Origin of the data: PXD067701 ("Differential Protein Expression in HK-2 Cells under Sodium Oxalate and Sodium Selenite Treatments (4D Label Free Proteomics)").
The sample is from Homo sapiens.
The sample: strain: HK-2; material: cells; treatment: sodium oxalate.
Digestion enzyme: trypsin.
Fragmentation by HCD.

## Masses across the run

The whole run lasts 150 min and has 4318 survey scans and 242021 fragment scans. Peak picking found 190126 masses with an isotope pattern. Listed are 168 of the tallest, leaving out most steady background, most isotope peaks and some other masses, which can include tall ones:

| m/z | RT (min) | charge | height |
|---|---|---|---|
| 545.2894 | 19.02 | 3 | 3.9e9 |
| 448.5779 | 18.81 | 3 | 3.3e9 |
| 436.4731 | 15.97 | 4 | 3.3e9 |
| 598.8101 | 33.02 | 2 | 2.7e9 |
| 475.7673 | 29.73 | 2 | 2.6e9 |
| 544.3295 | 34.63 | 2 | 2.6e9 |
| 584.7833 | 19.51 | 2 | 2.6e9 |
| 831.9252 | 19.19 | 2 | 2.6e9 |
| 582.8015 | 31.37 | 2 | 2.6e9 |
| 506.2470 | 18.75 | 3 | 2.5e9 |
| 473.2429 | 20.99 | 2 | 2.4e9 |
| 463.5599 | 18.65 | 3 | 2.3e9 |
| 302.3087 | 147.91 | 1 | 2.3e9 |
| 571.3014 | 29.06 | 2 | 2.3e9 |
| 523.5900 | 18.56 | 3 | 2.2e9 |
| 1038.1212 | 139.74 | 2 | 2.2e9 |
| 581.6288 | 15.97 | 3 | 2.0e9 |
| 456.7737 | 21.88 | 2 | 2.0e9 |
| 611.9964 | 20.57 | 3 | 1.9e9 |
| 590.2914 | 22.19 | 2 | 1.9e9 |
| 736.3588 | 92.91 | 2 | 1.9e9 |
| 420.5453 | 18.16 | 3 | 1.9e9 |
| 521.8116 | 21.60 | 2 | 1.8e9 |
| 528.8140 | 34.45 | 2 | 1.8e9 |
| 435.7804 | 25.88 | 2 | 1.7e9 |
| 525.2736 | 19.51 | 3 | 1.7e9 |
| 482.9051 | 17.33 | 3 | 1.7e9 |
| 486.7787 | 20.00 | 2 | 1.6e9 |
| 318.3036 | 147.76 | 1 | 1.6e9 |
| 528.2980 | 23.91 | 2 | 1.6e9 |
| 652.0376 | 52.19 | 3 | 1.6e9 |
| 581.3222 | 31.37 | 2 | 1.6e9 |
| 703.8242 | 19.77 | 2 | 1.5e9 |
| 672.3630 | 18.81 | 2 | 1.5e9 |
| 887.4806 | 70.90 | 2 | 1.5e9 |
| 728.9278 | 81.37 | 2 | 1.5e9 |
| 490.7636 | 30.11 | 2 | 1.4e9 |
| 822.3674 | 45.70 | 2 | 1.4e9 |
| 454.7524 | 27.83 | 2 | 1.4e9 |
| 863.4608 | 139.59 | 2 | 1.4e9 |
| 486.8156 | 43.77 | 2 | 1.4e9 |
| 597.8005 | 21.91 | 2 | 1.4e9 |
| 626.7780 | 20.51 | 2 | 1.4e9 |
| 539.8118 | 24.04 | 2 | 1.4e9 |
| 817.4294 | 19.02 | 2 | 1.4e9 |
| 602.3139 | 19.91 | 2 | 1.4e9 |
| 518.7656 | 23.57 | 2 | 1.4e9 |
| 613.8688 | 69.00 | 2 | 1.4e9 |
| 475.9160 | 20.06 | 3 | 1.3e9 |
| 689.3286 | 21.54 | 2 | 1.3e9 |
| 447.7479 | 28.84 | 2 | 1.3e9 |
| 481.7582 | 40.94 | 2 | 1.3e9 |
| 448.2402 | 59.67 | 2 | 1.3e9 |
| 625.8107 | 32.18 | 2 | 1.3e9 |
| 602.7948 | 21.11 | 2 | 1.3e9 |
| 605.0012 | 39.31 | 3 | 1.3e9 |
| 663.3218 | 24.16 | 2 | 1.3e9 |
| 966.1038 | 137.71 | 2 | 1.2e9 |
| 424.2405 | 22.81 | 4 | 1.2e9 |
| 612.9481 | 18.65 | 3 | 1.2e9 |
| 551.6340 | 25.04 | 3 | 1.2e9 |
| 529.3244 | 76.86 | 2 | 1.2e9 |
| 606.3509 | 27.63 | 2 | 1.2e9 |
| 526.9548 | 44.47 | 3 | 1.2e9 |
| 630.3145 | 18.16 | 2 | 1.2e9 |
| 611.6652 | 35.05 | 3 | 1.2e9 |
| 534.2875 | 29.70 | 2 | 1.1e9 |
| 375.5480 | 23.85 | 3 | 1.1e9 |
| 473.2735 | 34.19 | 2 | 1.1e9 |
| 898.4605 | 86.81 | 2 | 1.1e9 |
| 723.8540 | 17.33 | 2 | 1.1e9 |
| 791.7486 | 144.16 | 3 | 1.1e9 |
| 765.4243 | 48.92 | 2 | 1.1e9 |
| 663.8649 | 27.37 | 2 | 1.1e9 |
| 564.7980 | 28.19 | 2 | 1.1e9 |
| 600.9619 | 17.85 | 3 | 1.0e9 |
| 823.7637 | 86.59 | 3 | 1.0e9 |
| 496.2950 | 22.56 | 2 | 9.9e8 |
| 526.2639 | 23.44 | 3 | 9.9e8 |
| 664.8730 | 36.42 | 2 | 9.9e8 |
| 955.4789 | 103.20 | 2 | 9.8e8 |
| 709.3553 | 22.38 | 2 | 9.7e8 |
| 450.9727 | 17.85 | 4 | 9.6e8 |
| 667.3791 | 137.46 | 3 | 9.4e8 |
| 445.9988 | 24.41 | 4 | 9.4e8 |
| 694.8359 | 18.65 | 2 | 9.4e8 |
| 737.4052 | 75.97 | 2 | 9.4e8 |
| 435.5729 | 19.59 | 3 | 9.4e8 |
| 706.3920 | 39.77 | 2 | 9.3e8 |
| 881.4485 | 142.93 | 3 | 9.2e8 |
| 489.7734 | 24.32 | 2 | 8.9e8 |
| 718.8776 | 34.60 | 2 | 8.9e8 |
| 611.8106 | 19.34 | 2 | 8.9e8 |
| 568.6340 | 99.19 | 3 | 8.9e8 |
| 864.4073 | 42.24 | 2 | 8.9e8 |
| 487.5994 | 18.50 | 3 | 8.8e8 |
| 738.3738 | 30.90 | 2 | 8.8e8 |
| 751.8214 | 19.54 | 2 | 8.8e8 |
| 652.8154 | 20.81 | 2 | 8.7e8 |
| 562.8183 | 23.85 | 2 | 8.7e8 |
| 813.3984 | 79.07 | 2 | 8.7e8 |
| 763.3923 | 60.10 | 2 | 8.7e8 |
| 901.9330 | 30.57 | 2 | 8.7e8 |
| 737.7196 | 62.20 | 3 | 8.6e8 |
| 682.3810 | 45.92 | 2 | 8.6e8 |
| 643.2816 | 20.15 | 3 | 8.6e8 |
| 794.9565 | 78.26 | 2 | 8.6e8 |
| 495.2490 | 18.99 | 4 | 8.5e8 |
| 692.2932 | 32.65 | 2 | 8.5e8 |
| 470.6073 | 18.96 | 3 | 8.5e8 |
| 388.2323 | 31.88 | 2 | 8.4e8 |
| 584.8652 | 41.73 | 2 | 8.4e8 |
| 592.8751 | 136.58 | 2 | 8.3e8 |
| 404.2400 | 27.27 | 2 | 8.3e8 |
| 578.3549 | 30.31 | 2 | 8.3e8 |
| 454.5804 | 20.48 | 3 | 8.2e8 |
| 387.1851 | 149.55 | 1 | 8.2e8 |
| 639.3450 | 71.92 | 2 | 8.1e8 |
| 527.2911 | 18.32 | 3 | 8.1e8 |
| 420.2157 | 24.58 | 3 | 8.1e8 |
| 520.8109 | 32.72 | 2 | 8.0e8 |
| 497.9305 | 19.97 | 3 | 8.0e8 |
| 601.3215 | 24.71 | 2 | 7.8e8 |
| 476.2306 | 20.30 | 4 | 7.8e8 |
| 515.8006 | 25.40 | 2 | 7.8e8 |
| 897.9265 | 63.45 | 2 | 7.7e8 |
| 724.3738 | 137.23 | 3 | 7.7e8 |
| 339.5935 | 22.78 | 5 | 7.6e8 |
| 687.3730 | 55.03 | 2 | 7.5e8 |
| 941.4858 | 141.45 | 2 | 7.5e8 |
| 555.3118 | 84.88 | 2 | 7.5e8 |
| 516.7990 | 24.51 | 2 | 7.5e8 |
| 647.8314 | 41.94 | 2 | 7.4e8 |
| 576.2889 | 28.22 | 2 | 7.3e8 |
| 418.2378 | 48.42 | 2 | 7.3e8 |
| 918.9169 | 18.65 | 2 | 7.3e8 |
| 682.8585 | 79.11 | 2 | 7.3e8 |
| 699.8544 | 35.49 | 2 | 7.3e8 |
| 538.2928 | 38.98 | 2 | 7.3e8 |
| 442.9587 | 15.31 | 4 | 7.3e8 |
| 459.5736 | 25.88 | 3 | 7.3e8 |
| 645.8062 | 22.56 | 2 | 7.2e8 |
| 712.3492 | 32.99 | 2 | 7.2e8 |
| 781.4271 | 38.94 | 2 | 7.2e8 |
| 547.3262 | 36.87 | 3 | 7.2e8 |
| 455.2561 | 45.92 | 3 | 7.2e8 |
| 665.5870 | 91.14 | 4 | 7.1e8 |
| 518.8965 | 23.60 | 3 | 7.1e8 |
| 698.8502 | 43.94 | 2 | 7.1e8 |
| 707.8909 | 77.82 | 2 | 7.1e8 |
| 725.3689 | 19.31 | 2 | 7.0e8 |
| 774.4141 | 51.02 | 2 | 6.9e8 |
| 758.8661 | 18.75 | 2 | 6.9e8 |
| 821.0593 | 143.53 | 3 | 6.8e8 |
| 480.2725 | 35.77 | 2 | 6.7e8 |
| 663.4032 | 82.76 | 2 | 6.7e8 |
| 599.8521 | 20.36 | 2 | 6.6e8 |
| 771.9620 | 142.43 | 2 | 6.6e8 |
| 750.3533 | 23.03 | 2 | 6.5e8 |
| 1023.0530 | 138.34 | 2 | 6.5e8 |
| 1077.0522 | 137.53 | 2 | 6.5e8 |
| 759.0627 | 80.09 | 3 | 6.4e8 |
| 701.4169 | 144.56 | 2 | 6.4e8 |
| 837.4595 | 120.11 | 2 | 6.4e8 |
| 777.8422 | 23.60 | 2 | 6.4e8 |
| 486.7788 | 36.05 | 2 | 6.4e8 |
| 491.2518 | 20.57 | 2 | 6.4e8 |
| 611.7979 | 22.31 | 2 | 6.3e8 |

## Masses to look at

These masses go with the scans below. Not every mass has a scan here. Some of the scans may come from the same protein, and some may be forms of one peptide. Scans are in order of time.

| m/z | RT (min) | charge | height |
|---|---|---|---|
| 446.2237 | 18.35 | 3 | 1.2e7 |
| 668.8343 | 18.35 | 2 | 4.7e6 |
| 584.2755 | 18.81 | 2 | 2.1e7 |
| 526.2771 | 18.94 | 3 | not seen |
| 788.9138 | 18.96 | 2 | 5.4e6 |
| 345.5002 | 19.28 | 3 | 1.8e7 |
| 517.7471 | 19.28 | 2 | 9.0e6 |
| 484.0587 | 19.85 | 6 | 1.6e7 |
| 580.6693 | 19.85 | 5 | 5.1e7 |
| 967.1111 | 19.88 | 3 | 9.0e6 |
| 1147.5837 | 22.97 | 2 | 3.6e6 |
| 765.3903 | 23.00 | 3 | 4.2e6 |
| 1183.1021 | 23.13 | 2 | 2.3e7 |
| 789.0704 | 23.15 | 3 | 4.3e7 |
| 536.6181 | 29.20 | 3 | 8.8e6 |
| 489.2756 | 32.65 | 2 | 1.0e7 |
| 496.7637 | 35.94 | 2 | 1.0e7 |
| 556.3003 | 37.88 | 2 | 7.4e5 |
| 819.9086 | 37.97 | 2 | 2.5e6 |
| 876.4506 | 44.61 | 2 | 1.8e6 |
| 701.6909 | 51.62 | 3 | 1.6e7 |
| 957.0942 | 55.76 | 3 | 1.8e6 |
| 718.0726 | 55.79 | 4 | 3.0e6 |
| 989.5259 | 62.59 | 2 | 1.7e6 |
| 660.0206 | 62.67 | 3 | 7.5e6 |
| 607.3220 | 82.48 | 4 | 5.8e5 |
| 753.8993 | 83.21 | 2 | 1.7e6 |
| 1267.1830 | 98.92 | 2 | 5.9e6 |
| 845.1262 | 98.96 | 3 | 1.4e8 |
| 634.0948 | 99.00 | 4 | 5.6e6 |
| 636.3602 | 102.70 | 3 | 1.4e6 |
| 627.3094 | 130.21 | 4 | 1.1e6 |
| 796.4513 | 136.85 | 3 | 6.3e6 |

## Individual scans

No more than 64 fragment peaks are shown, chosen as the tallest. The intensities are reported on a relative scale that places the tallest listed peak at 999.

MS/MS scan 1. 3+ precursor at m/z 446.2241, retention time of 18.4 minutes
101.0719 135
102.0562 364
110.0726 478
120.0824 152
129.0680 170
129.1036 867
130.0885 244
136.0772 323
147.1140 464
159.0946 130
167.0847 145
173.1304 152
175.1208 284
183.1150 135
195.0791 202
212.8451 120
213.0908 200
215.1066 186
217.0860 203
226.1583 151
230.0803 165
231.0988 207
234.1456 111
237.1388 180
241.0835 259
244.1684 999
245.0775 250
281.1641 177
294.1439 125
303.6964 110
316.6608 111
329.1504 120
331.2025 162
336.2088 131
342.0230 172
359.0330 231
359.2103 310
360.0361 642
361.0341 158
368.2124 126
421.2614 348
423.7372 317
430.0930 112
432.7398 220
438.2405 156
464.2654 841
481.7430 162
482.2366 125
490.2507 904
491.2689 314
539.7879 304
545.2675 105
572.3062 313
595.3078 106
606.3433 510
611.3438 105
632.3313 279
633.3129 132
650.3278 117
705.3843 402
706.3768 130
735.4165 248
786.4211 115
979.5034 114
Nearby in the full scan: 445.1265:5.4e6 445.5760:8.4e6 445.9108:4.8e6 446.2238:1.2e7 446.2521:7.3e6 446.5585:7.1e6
Ion assignments: 175.12 [y1 +R]; 421.26 [y3 +FV]; 303.70 [y5 2+ +GK]; 735.42 [y6 +E]; 368.21 [y6 2+]; 432.74 [y7 2+ +E]; 979.50 [y8 +D]; 490.25 [y8 2+]; 539.79 [y9 2+ +V]; 359.21 [y6-H2O 2+]; 423.74 [y7-H2O 2+]; 481.74 [y8-NH3 2+]; 595.31 [y10-H2O 2+]; 241.08 [b2-H2O]; 102.06 [a1]; 231.10 [a2]; 120.08 [F immonium]
Peptide candidates:
#1 EEVDEEGKFVR 0.99

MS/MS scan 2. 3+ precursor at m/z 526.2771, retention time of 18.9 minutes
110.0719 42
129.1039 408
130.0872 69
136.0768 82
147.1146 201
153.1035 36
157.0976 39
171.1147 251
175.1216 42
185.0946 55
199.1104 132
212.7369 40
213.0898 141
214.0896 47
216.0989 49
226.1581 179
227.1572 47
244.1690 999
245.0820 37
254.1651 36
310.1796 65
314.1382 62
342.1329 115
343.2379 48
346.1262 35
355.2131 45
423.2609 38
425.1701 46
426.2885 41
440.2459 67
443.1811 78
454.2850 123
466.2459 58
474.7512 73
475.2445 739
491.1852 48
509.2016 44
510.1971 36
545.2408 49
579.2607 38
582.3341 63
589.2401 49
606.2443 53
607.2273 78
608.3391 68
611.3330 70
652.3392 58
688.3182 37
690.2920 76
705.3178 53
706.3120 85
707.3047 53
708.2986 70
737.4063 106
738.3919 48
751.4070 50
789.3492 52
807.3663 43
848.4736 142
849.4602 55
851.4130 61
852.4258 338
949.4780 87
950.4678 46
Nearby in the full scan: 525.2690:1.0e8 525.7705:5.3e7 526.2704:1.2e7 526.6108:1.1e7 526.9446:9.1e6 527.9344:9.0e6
Ion assignments: 147.11 [y1 +K]; 310.18 [y2 +Y]; 423.26 [y3 +I]; 751.41 [y7]; 254.17 [b2 +RP]; 355.21 [b3 +T]; 454.29 [b4 +V]; 582.33 [b5 +Q]; 129.10 [y1-H2O]; 130.09 [y1-NH3]; 426.29 [a4]; 136.08 [Y immonium]
Peptide candidates:
#1 RPTVQEDGGDVIYK 0.90

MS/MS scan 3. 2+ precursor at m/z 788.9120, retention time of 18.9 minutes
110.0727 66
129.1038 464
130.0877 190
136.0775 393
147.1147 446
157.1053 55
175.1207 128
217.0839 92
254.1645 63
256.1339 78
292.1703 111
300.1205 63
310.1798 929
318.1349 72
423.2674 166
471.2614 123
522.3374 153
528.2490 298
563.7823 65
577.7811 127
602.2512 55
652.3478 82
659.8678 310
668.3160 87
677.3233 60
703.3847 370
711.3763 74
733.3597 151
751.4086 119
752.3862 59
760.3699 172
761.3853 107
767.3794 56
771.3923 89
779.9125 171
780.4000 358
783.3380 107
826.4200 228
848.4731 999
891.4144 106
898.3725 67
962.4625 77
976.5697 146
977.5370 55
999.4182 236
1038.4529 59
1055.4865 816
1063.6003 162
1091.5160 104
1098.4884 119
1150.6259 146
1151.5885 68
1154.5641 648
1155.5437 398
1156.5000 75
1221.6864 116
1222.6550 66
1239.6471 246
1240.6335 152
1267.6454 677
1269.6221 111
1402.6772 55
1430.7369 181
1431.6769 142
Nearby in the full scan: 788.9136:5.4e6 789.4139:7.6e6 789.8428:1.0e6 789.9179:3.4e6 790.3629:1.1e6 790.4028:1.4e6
The same neutral mass as scan 2, at another charge and at about the same time. Recurring here: scan 2's b2, y1, y2, y3 and y7.
Ion assignments: 147.11 [y1 +K]; 310.18 [y2 +Y]; 423.27 [y3 +I]; 522.34 [y4 +V]; 751.41 [y7 +GGD]; 254.16 [b2 +RP]; 711.38 [b6]; 826.42 [b7 +D]; 1055.49 [b10 +GGD]; 528.25 [b10 2+]; 1154.56 [b11 +V]; 577.78 [b11 2+]; 1267.65 [b12 +I]; 129.10 [y1-H2O]; 130.09 [y1-NH3]; 292.17 [y2-H2O]; 1038.45 [b10-NH3]; 1239.65 [a12]; 779.91 [parent-H2O 2+]; 780.40 [parent-NH3 2+]; 136.08 [Y immonium]
Peptide candidates:
#1 RPTVQEDGGDVIYK 0.99

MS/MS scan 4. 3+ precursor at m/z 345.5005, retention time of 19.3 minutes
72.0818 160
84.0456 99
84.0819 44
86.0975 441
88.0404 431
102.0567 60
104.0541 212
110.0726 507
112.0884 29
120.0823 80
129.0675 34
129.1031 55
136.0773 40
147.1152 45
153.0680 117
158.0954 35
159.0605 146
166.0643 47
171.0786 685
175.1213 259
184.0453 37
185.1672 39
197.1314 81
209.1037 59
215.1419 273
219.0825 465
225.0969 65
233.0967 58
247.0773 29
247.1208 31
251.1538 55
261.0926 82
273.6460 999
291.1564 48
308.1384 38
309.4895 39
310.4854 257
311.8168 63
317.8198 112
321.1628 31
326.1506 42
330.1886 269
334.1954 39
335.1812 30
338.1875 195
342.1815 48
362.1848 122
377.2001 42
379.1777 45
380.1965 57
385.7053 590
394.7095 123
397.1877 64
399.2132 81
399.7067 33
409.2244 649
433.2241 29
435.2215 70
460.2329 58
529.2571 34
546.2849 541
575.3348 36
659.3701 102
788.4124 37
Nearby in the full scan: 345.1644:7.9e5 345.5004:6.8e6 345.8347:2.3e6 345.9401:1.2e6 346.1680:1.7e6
Ion assignments: 175.12 [y1 +R]; 338.19 [y2 +Y]; 409.22 [y3 +A]; 546.28 [y4 +H]; 273.65 [y4 2+]; 659.37 [y5 +I]; 330.19 [y5 2+]; 788.41 [y6 +E]; 394.71 [y6 2+]; 460.23 [y7 2+ +M]; 247.08 [b2 +DM]; 158.10 [y1-NH3]; 321.16 [y2-NH3]; 529.26 [y4-NH3]; 385.71 [y6-H2O 2+]; 88.04 [a1]; 219.08 [a2]; 209.10 [internal-HA]; 233.10 [internal-ME-CO]; 251.15 [internal-IH]; 261.09 [internal-ME]; 362.18 [internal-EIH-H2O]; 380.20 [internal-EIH]; 84.05 [E-H2O immonium]; 86.10 [L/I immonium]; 102.06 [E immonium]; 104.05 [M immonium]; 110.07 [H immonium]; 112.09 [R-NH3 immonium]; 136.08 [Y immonium]
Peptide candidates:
#1 DMEIHAYR 0.99

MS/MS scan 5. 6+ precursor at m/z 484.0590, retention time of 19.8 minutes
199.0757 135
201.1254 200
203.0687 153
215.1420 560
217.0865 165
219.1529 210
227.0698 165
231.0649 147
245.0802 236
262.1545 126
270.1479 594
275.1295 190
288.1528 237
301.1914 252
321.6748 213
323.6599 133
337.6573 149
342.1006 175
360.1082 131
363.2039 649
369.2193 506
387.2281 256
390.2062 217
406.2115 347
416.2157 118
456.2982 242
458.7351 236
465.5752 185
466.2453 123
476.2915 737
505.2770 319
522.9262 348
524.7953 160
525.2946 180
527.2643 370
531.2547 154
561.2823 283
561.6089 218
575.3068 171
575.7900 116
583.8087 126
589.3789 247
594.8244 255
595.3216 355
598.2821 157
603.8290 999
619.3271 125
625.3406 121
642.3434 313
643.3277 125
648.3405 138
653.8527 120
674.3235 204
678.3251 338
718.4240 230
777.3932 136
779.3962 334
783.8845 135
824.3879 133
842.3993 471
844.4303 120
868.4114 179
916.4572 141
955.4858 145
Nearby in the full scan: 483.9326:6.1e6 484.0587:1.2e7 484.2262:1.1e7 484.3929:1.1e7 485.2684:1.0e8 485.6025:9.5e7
Ion assignments: 262.15 [y2 +SR]; 406.21 [y4 +SG]; 505.28 [y5 +V]; 642.34 [y6 +H]; 321.67 [y6 2+]; 779.40 [y7 +H]; 390.21 [y7 2+]; 916.46 [y8 +H]; 458.74 [y8 2+]; 527.26 [y9 2+ +H]; 583.81 [y10 2+ +L]; 465.58 [y12 3+ +DL]; 783.88 [y14 2+ +GD]; 522.93 [y14 3+]; 288.15 [b3 +SVT]; 387.23 [b4 +V]; 270.15 [b3-H2O]; 369.22 [b4-H2O]; 360.11 [internal-EDD]
Peptide candidates:
#1 SVTVVEDDEDEDGDDLLHHHHVSGSR 0.90

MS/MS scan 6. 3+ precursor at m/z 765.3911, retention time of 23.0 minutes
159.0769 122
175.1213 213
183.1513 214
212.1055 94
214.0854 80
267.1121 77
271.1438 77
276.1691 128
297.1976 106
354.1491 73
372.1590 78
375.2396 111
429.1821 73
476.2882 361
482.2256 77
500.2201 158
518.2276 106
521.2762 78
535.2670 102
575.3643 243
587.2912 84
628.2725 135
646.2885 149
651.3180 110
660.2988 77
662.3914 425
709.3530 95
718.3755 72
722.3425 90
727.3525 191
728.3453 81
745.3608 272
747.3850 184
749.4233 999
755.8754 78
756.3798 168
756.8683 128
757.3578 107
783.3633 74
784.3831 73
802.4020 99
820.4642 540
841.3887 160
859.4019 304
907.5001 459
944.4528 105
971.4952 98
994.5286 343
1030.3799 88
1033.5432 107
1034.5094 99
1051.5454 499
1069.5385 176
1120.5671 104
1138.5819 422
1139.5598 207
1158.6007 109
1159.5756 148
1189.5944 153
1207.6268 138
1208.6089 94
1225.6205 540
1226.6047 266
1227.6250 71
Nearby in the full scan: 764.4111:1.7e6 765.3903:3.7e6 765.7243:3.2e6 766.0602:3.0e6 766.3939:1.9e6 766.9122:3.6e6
Ion assignments: 175.12 [y1 +R]; 276.17 [y2 +T]; 375.24 [y3 +V]; 476.29 [y4 +T]; 575.36 [y5 +V]; 662.39 [y6 +S]; 749.42 [y7 +S]; 820.46 [y8 +A]; 907.50 [y9 +S]; 994.53 [y10 +S]; 1051.55 [y11 +G]; 1138.58 [y12 +S]; 1225.62 [y13 +S]; 718.38 [y15 2+ +PI]; 159.08 [b2 +SA]; 518.23 [b7]; 646.29 [b8 +Q]; 745.36 [b9 +V]; 859.40 [b11 +GG]; 1069.54 [b13 +PI]; 1033.54 [y11-H2O]; 1120.57 [y12-H2O]; 372.16 [b5-H2O]; 429.18 [b6-H2O]; 500.22 [b7-H2O]; 628.27 [b8-H2O]; 727.35 [b9-H2O]; 841.39 [b11-H2O]; 1139.56 [b14-NH3]; 212.11 [internal-GGP]
Peptide candidates:
#1 SASGSGAQVGGPISSGSSASSVTVTR 0.99

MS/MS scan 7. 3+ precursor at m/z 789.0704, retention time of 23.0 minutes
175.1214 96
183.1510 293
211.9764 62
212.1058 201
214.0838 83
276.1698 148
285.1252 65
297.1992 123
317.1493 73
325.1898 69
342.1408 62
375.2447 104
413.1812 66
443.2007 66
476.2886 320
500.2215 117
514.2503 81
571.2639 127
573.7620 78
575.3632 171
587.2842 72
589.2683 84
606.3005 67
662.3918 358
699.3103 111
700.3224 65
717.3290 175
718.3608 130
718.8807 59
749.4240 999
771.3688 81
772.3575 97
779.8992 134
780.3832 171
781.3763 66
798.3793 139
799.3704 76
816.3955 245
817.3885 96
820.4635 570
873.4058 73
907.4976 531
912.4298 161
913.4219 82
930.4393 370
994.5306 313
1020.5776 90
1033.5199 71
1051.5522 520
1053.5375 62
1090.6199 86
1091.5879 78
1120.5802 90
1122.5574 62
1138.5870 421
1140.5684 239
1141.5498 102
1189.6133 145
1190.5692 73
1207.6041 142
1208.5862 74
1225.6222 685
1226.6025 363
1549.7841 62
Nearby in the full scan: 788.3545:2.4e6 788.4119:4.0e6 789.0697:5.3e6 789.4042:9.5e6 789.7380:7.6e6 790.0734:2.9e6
Against scan 6, this peptide measures about 71.04 Da heavier. Shared peaks include scan 6's y6, y7, y8, y9, y10, y11, y12 and y13. Shifted by that mass: scan 6's b7 to 589.27 (b8 here), b8 to 717.33 (b9 here), b9 to 816.40 (b10 here), b11 to 930.44 (b12 here), b13 to 1140.57 (b14 here).
Ion assignments: 175.12 [y1 +R]; 276.17 [y2 +T]; 375.24 [y3 +V]; 476.29 [y4 +T]; 575.36 [y5 +V]; 662.39 [y6 +S]; 749.42 [y7 +S]; 820.46 [y8 +A]; 907.50 [y9 +S]; 994.53 [y10 +S]; 1051.55 [y11 +G]; 1138.59 [y12 +S]; 1225.62 [y13 +S]; 317.15 [b4]; 589.27 [b8]; 717.33 [b9 +Q]; 816.40 [b10 +V]; 930.44 [b12 +GG]; 1140.57 [b14 +PI]; 1120.58 [y12-H2O]; 1207.60 [y13-H2O]; 1208.59 [y13-NH3]; 212.11 [b3-H2O]; 500.22 [b7-H2O]; 699.31 [b9-H2O]; 798.38 [b10-H2O]; 799.37 [b10-NH3]; 912.43 [b12-H2O]; 913.42 [b12-NH3]; 1122.56 [b14-H2O]; 325.19 [internal-GGPI]
Peptide candidates:
#1 ASASGSGAQVGGPISSGSSASSVTVTR 0.99

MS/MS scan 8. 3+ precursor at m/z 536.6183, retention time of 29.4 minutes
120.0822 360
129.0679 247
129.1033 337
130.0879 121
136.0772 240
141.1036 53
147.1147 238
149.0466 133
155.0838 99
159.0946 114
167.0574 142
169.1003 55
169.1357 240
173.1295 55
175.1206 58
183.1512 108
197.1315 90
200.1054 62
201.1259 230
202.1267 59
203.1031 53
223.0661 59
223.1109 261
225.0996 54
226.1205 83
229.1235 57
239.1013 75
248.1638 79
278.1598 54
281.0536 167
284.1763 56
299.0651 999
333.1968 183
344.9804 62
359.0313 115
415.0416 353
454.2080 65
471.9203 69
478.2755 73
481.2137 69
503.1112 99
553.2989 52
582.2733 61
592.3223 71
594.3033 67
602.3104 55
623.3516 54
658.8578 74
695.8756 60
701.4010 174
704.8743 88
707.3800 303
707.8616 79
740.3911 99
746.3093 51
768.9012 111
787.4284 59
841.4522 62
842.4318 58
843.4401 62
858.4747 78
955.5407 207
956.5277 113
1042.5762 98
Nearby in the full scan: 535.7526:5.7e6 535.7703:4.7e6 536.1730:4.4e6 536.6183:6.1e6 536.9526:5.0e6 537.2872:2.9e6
Ion assignments: 147.11 [y1 +K]; 333.20 [y2 +W]; 858.47 [y7]; 955.54 [y8 +P]; 478.28 [y8 2+]; 1042.58 [y9 +S]; 704.87 [y13 2+]; 740.39 [y14 2+ +A]; 768.90 [y15 2+ +G]; 129.07 [b2 +AG]; 200.11 [b3 +A]; 129.10 [y1-H2O]; 130.09 [y1-NH3]; 841.45 [y7-NH3]; 695.88 [y13-H2O 2+]; 623.35 [internal-PPTDLV]; 159.09 [W immonium]
Peptide candidates:
#1 AGAGATHSPPTDLVWK 0.99

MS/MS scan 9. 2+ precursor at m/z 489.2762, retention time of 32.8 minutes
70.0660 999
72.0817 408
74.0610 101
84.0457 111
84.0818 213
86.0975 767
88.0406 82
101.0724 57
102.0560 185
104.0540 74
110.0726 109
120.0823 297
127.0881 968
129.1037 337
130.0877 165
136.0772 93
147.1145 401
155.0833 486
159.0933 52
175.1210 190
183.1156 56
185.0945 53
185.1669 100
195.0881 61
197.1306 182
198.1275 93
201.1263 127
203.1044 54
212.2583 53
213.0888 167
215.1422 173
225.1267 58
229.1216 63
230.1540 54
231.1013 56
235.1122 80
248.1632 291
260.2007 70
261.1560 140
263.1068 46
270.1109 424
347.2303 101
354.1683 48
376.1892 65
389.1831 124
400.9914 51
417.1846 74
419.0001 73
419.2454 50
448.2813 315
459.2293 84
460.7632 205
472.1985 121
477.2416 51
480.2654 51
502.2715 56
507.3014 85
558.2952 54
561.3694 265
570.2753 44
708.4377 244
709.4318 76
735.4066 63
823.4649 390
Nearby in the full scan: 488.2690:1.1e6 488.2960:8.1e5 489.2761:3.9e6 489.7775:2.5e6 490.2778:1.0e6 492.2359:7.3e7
Ion assignments: 147.11 [y1 +K]; 248.16 [y2 +T]; 347.23 [y3 +V]; 448.28 [y4 +T]; 561.37 [y5 +I]; 708.44 [y6 +F]; 823.46 [y7 +D]; 460.76 [y8 2+ +P]; 155.08 [b2 +GP]; 270.11 [b3 +D]; 417.18 [b4 +F]; 129.10 [y1-H2O]; 130.09 [y1-NH3]; 230.15 [y2-H2O]; 127.09 [a2]; 389.18 [a4]; 480.27 [parent-H2O 2+]; 183.12 [internal-TV-H2O]; 185.09 [internal-PD-CO]; 197.13 [internal-IT-H2O]; 201.13 [internal-TV]; 213.09 [internal-PD]; 215.14 [internal-IT]; 235.11 [internal-DF-CO]; 263.11 [internal-DF]; 376.19 [internal-DFI]; 477.24 [internal-DFIT]; 70.07 [P immonium]; 72.08 [V immonium]; 74.06 [T immonium]; 84.08 [K-NH3 immonium]; 86.10 [L/I immonium]; 88.04 [D immonium]; 120.08 [F immonium]
Peptide candidates:
#1 GPDFITVTK 0.99

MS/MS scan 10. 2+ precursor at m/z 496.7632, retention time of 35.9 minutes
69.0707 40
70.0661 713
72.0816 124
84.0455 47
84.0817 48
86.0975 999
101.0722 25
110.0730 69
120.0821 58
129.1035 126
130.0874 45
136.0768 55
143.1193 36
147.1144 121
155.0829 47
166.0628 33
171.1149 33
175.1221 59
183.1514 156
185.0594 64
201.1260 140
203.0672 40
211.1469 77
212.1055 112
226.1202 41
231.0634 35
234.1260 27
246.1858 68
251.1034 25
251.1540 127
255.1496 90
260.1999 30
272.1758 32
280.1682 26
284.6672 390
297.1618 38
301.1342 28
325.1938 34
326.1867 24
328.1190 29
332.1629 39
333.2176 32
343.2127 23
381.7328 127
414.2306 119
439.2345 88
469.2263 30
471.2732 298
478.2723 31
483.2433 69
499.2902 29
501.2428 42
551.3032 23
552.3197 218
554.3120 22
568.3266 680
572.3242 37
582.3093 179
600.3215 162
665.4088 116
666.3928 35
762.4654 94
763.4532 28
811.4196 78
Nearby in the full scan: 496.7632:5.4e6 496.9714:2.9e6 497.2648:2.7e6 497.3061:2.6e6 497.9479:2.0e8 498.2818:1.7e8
Ion assignments: 175.12 [y1 +R]; 439.23 [y3 +TY]; 552.32 [y4 +L]; 665.41 [y5 +L]; 762.47 [y6 +P]; 381.73 [y6 2+]; 231.06 [b2 +DD]; 328.12 [b3 +P]; 203.07 [a2]; 70.07 [P immonium]; 86.10 [L/I immonium]; 136.08 [Y immonium]
Peptide candidates:
#1 DDPLLTYR 0.60

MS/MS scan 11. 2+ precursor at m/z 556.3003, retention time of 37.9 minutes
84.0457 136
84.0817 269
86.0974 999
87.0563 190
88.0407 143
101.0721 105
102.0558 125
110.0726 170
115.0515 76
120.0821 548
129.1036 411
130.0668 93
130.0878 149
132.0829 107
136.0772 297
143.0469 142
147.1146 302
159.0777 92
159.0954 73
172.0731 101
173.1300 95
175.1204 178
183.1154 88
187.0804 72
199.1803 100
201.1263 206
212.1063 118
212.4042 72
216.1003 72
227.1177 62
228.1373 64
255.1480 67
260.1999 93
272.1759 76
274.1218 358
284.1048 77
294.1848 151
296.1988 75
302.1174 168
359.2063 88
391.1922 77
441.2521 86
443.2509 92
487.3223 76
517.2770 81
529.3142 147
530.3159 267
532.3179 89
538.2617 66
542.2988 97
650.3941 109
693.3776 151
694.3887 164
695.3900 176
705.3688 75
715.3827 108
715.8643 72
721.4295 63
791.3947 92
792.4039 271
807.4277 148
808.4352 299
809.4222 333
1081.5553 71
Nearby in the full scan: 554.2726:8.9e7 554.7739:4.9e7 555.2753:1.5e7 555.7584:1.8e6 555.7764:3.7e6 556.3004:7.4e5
Ion assignments: 147.11 [y1 +K]; 260.20 [y2 +I]; 650.39 [y5 +YVQ]; 721.43 [y6 +A]; 129.10 [y1-H2O]; 130.09 [y1-NH3]; 102.06 [a1]; 216.10 [a2]; 84.05 [E-H2O immonium]; 84.08 [K-NH3 immonium]; 86.10 [L/I immonium]; 87.06 [N immonium]; 101.07 [Q immonium]; 120.08 [F immonium]; 136.08 [Y immonium]
Peptide candidates:
#1 ENFAYVQIK 0.85

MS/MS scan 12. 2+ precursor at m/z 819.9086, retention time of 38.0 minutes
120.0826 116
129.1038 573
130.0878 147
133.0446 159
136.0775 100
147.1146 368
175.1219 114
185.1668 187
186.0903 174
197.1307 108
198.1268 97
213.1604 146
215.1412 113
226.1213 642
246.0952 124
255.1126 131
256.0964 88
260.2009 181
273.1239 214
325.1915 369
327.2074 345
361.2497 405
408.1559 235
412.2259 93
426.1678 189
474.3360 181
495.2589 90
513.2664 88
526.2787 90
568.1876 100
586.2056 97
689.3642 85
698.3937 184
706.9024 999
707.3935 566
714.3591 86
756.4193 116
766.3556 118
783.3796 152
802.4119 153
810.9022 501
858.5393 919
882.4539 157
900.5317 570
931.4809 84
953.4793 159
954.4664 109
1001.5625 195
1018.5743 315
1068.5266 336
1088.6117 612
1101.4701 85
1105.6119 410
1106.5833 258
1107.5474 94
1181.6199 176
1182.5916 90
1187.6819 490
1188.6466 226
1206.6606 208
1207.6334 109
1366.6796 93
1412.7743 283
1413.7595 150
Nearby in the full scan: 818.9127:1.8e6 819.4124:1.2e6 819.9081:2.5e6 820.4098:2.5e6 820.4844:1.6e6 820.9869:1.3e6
Ion assignments: 147.11 [y1 +K]; 260.20 [y2 +L]; 361.25 [y3 +T]; 474.34 [y4 +I]; 858.54 [y8]; 1018.57 [y9 +C(cam)]; 1105.61 [y10 +S]; 1206.66 [y11 +T]; 1366.68 [y12 +C(cam)]; 186.09 [b2 +QG]; 273.12 [b3 +S]; 129.10 [y1-H2O]; 130.09 [y1-NH3]; 1188.65 [y11-H2O]; 255.11 [b3-H2O]; 256.10 [b3-NH3]; 810.90 [parent-H2O 2+]; 133.04 [C(cam) immonium]
Peptide candidates:
#1 QGSC(cam)TSC(cam)PSSIITLK 0.99

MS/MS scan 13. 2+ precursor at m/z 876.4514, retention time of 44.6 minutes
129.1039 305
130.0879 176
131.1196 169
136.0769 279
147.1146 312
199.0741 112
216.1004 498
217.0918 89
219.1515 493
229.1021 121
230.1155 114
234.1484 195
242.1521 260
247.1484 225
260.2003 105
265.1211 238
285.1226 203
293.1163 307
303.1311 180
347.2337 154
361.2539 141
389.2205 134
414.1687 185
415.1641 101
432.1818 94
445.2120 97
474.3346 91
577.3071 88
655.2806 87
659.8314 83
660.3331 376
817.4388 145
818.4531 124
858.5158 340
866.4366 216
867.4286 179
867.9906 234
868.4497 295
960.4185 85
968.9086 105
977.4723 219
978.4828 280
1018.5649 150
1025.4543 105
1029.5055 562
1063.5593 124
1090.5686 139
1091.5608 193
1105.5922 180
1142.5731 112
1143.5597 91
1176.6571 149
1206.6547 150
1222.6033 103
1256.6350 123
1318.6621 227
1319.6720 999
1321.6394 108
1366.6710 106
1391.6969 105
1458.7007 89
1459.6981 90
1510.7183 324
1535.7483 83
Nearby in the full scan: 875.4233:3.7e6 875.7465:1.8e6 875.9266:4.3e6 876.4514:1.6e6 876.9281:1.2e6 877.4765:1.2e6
Against scan 12, the neutral mass is about 113.09 Da heavier. The peaks in common include scan 12's y1, y2, y3, y4, y9, y10, y11 and y12.
Ion assignments: 147.11 [y1 +K]; 260.20 [y2 +L]; 361.25 [y3 +T]; 474.33 [y4 +I]; 858.52 [y8]; 1018.56 [y9 +C(cam)]; 1105.59 [y10 +S]; 1206.65 [y11 +T]; 1366.67 [y12 +C(cam)]; 1510.72 [y14 +GS]; 242.15 [b2 +LQ]; 129.10 [y1-H2O]; 130.09 [y1-NH3]; 867.43 [parent-H2O 2+]
Peptide candidates:
#1 LQGSC(cam)TSC(cam)PSSIITLK 0.99

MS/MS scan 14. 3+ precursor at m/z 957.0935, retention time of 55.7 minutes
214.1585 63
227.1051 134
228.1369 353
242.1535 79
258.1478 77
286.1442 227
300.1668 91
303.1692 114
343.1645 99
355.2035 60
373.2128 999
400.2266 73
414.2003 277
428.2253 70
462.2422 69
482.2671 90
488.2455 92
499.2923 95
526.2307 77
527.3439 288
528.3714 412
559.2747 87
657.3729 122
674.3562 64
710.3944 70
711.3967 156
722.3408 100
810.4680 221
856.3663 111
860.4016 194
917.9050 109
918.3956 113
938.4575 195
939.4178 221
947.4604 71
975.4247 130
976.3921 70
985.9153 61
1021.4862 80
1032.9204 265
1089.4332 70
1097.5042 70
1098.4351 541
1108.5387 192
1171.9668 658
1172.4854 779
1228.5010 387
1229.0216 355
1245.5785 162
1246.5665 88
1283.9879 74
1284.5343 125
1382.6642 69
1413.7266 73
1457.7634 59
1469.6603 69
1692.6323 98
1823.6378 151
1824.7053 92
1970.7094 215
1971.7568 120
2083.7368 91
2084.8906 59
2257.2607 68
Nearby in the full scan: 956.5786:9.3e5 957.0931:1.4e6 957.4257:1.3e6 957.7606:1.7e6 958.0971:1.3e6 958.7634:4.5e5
Ion assignments: 373.21 [y3 +PEK]; 559.27 [y5 +AD]; 722.34 [y6 +Y]; 1021.49 [y9 +GLE]; 1245.58 [y11 +HS]; 1469.66 [y13 +SH]; 917.91 [y16 2+ +DSY]; 975.42 [y17 2+ +D]; 1032.92 [y18 2+ +D]; 1098.44 [y19 2+ +M]; 1171.97 [y20 2+ +F]; 1228.50 [y21 2+ +L]; 286.14 [b3 +ADV]; 414.20 [b4 +Q]; 674.36 [b6 +LF]; 355.20 [y3-H2O]; 1089.43 [y19-H2O 2+]; 258.15 [a3]; 343.16 [internal-DVQ]
Peptide candidates:
#1 ADVQLFMDDDSYSHHSGLEYADPEK 0.99

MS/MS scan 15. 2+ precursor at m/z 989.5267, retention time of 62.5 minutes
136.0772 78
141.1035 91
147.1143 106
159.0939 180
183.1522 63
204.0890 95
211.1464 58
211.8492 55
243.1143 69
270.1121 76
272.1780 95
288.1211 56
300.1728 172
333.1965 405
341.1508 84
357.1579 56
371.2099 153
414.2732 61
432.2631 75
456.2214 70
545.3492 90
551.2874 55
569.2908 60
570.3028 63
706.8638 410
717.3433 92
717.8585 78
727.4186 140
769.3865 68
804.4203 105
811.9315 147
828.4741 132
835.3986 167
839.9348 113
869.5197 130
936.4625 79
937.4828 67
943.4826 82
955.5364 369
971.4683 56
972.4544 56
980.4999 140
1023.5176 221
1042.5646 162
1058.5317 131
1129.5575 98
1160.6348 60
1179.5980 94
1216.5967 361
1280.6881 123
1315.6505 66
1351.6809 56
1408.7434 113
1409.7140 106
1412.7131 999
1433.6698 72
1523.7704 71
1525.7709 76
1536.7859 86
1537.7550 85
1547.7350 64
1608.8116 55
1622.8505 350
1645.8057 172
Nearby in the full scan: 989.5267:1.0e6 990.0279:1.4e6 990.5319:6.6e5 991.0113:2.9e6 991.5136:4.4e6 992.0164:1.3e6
Relative to scan 8, the neutral mass is about 370.21 Da heavier. Recurring here: that scan's y1, y2, y8 and y9. Moved by the same mass: that scan's b3 to 570.30 (b6 here).
Ion assignments: 147.11 [y1 +K]; 333.20 [y2 +W]; 432.26 [y3 +V]; 545.35 [y4 +L]; 955.54 [y8]; 1042.56 [y9 +S]; 1179.60 [y10 +H]; 1280.69 [y11 +T]; 1351.68 [y12 +A]; 1408.74 [y13 +G]; 1536.79 [y15 +GA]; 804.42 [y16 2+ +A]; 839.93 [y17 2+ +A]; 300.17 [b2 +IW]; 371.21 [b3 +A]; 570.30 [b6 +AGA]; 936.46 [b10]; 1023.52 [b11 +S]; 1433.67 [b15]; 717.34 [b15 2+]; 1645.81 [b17 +LV]; 272.18 [a2]; 980.50 [parent-H2O 2+]; 159.09 [W immonium]
Peptide candidates:
#1 IWAAGAGATHSPPTDLVWK 0.99

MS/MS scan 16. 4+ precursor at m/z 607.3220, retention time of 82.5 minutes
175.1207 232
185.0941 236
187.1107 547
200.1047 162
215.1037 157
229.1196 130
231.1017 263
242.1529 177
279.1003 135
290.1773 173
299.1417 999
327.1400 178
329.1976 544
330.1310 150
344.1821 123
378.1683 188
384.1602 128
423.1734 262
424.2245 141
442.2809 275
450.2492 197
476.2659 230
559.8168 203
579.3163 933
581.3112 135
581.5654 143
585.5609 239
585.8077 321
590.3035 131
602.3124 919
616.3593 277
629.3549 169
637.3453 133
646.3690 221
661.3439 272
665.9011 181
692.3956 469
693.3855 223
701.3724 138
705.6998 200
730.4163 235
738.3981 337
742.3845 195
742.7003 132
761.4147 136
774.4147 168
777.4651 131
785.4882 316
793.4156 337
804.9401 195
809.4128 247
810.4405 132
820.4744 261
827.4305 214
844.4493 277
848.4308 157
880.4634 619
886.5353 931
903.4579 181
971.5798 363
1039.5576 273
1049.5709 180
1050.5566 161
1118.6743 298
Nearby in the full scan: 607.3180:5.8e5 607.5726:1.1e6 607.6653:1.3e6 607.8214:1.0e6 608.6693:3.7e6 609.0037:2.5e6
Ion assignments: 175.12 [y1 +R]; 329.20 [y3 +PG]; 442.28 [y4 +L]; 290.18 [y5 2+ +H]; 820.47 [y7 +QI]; 646.37 [y11 2+]; 585.56 [y21 4+]; 185.09 [b2 +SP]; 585.81 [y21 4+ 13C]
Peptide candidates:
#1 SPQDDASSPHLQVMLQIHLPGR 0.90

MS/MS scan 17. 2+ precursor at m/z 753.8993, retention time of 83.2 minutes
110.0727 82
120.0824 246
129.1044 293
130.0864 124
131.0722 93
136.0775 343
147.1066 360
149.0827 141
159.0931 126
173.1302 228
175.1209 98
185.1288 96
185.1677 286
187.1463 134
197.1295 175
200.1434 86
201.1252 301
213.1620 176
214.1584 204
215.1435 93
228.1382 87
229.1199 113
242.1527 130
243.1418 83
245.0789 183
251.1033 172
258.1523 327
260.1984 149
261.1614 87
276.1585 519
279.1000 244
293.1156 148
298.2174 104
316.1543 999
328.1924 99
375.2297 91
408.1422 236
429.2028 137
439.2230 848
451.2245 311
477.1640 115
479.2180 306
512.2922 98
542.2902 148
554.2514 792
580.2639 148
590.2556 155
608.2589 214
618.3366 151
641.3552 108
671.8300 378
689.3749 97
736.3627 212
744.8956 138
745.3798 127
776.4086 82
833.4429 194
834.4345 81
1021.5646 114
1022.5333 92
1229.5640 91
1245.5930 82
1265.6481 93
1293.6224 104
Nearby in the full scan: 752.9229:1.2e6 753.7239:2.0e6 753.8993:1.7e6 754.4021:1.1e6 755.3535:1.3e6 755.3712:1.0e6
Ion assignments: 260.20 [y2 +IK]; 375.23 [y3 +D]; 1021.56 [y8]; 1265.65 [y10 +DE]; 242.15 [b2 +QL]; 129.10 [y1-H2O]; 130.09 [y1-NH3]; 1229.56 [b10-H2O]; 214.16 [a2]; 744.90 [parent-H2O 2+]; 745.38 [parent-NH3 2+]; 136.08 [Y immonium]
Peptide candidates:
#1 QLDEYQELLDIK 0.45

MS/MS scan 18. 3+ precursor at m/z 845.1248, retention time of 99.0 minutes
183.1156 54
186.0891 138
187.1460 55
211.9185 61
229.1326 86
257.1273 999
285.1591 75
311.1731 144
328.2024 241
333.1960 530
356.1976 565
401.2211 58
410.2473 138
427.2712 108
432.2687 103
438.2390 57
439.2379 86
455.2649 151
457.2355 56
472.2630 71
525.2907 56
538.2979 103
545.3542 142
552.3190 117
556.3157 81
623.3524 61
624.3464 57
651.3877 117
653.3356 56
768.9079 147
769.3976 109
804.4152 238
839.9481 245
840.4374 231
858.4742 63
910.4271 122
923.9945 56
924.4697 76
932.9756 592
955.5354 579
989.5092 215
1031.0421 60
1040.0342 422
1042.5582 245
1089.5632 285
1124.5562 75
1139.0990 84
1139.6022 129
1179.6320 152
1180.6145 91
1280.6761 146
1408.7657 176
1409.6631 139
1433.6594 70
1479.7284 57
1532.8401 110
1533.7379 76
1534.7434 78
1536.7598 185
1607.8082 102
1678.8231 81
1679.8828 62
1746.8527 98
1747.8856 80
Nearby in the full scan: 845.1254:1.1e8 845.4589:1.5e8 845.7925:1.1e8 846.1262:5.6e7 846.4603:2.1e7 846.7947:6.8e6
Against scan 15, the neutral mass is about 555.31 Da heavier. Recurring here: that scan's y3, y4, y8, y9, y11, y15, y16 2+ and y17 2+.
Ion assignments: 333.20 [y2 +WK]; 432.27 [y3 +V]; 545.35 [y4 +L]; 858.47 [y7 +PTD]; 955.54 [y8 +P]; 1042.56 [y9 +S]; 1179.63 [y10 +H]; 1280.68 [y11 +T]; 1536.76 [y15]; 768.91 [y15 2+]; 1607.81 [y16 +A]; 804.42 [y16 2+]; 1678.82 [y17 +A]; 839.95 [y17 2+]; 932.98 [y18 2+ +W]; 989.51 [y19 2+ +I]; 1040.03 [y20 2+ +T]; 1089.56 [y21 2+ +V]; 1139.10 [y22 2+ +V]; 257.13 [b3 +AGQ]; 356.20 [b4 +V]; 455.26 [b5 +V]; 556.32 [b6 +T]; 924.47 [y18-NH3 2+]; 1031.04 [y20-H2O 2+]; 438.24 [b5-NH3]; 538.30 [b6-H2O]; 651.39 [b7-H2O]; 229.13 [a3]; 328.20 [a4]; 427.27 [a5]; 186.09 [internal-GQ]; 285.16 [internal-GQV]; 401.22 [internal-TIW]; 1139.60 [y22 2+ 13C]
Peptide candidates:
#1 AGQVVTIWAAGAGATHSPPTDLVWK 0.99

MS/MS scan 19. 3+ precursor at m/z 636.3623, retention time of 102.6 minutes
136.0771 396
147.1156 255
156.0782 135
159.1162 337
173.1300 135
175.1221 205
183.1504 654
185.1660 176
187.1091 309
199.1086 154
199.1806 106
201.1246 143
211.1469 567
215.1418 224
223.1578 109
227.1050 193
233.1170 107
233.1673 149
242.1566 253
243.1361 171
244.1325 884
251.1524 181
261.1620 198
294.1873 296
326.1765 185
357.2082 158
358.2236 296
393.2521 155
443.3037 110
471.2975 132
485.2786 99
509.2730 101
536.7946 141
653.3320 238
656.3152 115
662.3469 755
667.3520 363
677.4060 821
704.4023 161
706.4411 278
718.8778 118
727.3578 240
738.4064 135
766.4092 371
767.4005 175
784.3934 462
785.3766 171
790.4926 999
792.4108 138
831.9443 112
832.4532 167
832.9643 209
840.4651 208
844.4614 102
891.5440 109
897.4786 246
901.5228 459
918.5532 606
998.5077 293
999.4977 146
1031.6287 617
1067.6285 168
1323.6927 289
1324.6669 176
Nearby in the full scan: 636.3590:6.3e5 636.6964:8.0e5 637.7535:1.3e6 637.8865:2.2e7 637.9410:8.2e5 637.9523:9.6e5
Ion assignments: 175.12 [y1 +R]; 656.32 [y5]; 727.36 [y6 +A]; 998.51 [y9 +TIG]; 1323.69 [y12 +PEV]; 662.35 [y12 2+]; 718.88 [y13 2+ +L]; 792.41 [y14 2+ +F]; 897.48 [y16 2+ +PI]; 211.15 [b2 +IP]; 471.30 [b4 +IF]; 653.33 [y12-H2O 2+]; 891.54 [b8-H2O]; 183.15 [a2]; 443.30 [a4]
Peptide candidates:
#1 IPIFLPEVTIGAHQTDR 0.99

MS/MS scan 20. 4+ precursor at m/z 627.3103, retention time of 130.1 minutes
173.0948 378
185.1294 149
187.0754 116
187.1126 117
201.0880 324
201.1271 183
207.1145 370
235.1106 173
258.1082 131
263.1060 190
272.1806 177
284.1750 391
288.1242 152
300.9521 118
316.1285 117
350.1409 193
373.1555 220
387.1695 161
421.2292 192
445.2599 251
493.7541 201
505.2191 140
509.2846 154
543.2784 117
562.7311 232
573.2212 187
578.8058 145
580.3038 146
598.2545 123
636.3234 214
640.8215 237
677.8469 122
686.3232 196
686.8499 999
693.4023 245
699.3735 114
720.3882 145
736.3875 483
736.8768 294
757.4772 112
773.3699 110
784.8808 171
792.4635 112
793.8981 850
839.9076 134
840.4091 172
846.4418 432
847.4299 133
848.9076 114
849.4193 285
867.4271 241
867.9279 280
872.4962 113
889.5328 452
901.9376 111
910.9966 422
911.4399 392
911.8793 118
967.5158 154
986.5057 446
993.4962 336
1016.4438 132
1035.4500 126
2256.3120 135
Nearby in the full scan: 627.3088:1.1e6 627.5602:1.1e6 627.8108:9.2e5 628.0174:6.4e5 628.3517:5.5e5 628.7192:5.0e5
Ion assignments: 284.18 [y2 +HK]; 421.23 [y3 +H]; 720.39 [y5 +WL]; 986.51 [y7 +HE]; 493.75 [y7 2+]; 543.28 [y8 2+ +V]; 578.81 [y9 2+ +A]; 636.32 [y10 2+ +D]; 686.85 [y11 2+ +T]; 736.39 [y12 2+ +V]; 793.90 [y13 2+ +D]; 867.43 [y14 2+ +F]; 201.09 [b2 +AE]; 258.11 [b3 +G]; 573.22 [b5 +EW]; 686.32 [b6 +L]; 1035.45 [b9 +SFD]; 677.85 [y11-H2O 2+]; 784.88 [y13-H2O 2+]; 901.94 [y15-H2O 2+]; 173.09 [a2]; 207.11 [internal-SF-CO]; 235.11 [internal-SF]; 263.11 [internal-FD]; 316.13 [internal-EW]; 373.16 [internal-GEW]; 867.93 [y14 2+ 13C]
Peptide candidates:
#1 AEGEWLSFDVTDAVHEWLHHK 0.99

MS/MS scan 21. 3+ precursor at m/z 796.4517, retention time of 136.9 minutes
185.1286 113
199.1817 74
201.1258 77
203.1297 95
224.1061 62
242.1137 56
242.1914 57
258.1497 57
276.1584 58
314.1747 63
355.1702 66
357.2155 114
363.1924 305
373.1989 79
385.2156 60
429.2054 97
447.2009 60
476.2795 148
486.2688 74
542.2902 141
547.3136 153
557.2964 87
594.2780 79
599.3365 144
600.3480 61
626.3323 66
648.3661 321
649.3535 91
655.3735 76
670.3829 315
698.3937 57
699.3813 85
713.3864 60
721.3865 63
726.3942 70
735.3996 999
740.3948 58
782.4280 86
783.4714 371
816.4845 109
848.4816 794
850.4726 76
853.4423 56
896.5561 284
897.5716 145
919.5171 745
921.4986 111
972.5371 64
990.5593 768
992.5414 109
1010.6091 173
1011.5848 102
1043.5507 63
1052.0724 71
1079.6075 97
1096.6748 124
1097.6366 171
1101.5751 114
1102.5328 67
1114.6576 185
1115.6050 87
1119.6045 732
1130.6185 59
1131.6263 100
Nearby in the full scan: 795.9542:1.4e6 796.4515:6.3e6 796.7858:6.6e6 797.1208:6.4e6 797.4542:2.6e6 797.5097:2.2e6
Ion assignments: no assignments
Peptide candidates: no reliable match

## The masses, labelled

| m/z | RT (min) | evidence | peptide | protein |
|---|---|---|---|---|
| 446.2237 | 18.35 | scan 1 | EEVDEEGKFVR | LMNA |
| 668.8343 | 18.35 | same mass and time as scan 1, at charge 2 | EEVDEEGKFVR | LMNA |
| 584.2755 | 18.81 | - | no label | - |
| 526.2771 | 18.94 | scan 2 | RPTVQEDGGDVIYK | NFU1 |
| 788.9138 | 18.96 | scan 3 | RPTVQEDGGDVIYK | NFU1 |
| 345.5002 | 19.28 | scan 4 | DMEIHAYR | LMNA |
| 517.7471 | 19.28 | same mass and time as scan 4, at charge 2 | DMEIHAYR | LMNA |
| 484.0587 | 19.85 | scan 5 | SVTVVEDDEDEDGDDLLHHHHVSGSR | a variant or close relative of LMNA |
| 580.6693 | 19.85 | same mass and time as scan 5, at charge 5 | SVTVVEDDEDEDGDDLLHHHHVSGSR | a variant or close relative of LMNA |
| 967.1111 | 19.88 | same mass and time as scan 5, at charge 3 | SVTVVEDDEDEDGDDLLHHHHVSGSR | a variant or close relative of LMNA |
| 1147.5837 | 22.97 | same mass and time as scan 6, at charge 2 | SASGSGAQVGGPISSGSSASSVTVTR | LMNA |
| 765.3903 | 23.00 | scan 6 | SASGSGAQVGGPISSGSSASSVTVTR | LMNA |
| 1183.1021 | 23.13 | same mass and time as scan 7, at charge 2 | ASASGSGAQVGGPISSGSSASSVTVTR | LMNA |
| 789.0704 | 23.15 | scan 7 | ASASGSGAQVGGPISSGSSASSVTVTR | LMNA |
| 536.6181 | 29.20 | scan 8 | AGAGATHSPPTDLVWK | LMNA |
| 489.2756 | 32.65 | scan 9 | GPDFITVTK | NFU1 |
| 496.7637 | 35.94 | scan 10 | DDPLLTYR (uncertain) | LMNA, if the peptide is right |
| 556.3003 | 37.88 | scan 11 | ENFAYVQIK | CYP51A1 |
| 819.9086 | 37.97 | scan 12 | QGSC(cam)TSC(cam)PSSIITLK | NFU1 |
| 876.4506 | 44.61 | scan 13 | LQGSC(cam)TSC(cam)PSSIITLK | NFU1 |
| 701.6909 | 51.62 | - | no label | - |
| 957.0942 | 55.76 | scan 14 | ADVQLFMDDDSYSHHSGLEYADPEK | CAV2 |
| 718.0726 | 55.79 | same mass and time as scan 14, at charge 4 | ADVQLFMDDDSYSHHSGLEYADPEK | CAV2 |
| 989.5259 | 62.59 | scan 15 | IWAAGAGATHSPPTDLVWK | LMNA |
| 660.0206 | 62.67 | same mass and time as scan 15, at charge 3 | IWAAGAGATHSPPTDLVWK | LMNA |
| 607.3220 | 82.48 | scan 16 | SPQDDASSPHLQVMLQIHLPGR | PEG10 |
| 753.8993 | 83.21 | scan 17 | QLDEYQELLDIK (only a guess) | LMNA, if the peptide is right |
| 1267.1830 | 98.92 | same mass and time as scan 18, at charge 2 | AGQVVTIWAAGAGATHSPPTDLVWK | LMNA |
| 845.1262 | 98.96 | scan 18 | AGQVVTIWAAGAGATHSPPTDLVWK | LMNA |
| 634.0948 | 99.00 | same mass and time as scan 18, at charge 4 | AGQVVTIWAAGAGATHSPPTDLVWK | LMNA |
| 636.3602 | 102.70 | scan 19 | IPIFLPEVTIGAHQTDR | NDUFA10 |
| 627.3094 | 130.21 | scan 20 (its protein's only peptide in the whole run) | AEGEWLSFDVTDAVHEWLHHK | TGFB2 (rests on one peptide) |
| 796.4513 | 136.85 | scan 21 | no label | - |

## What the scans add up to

- Scans 1, 4, 5, 6, 7, 8, 15 and 18: 8 peptides of Prelamin-A/C (LMNA, P02545) or of its close relatives. Scans 10 and 17 may belong here too.
- Scans 2, 3, 9, 12 and 13: 4 peptides of NFU1 iron-sulfur cluster scaffold homolog, mitochondrial (NFU1, Q9UMS0). These scans cover residues 115-123, 182-195 and 206-221 of its 254 residues.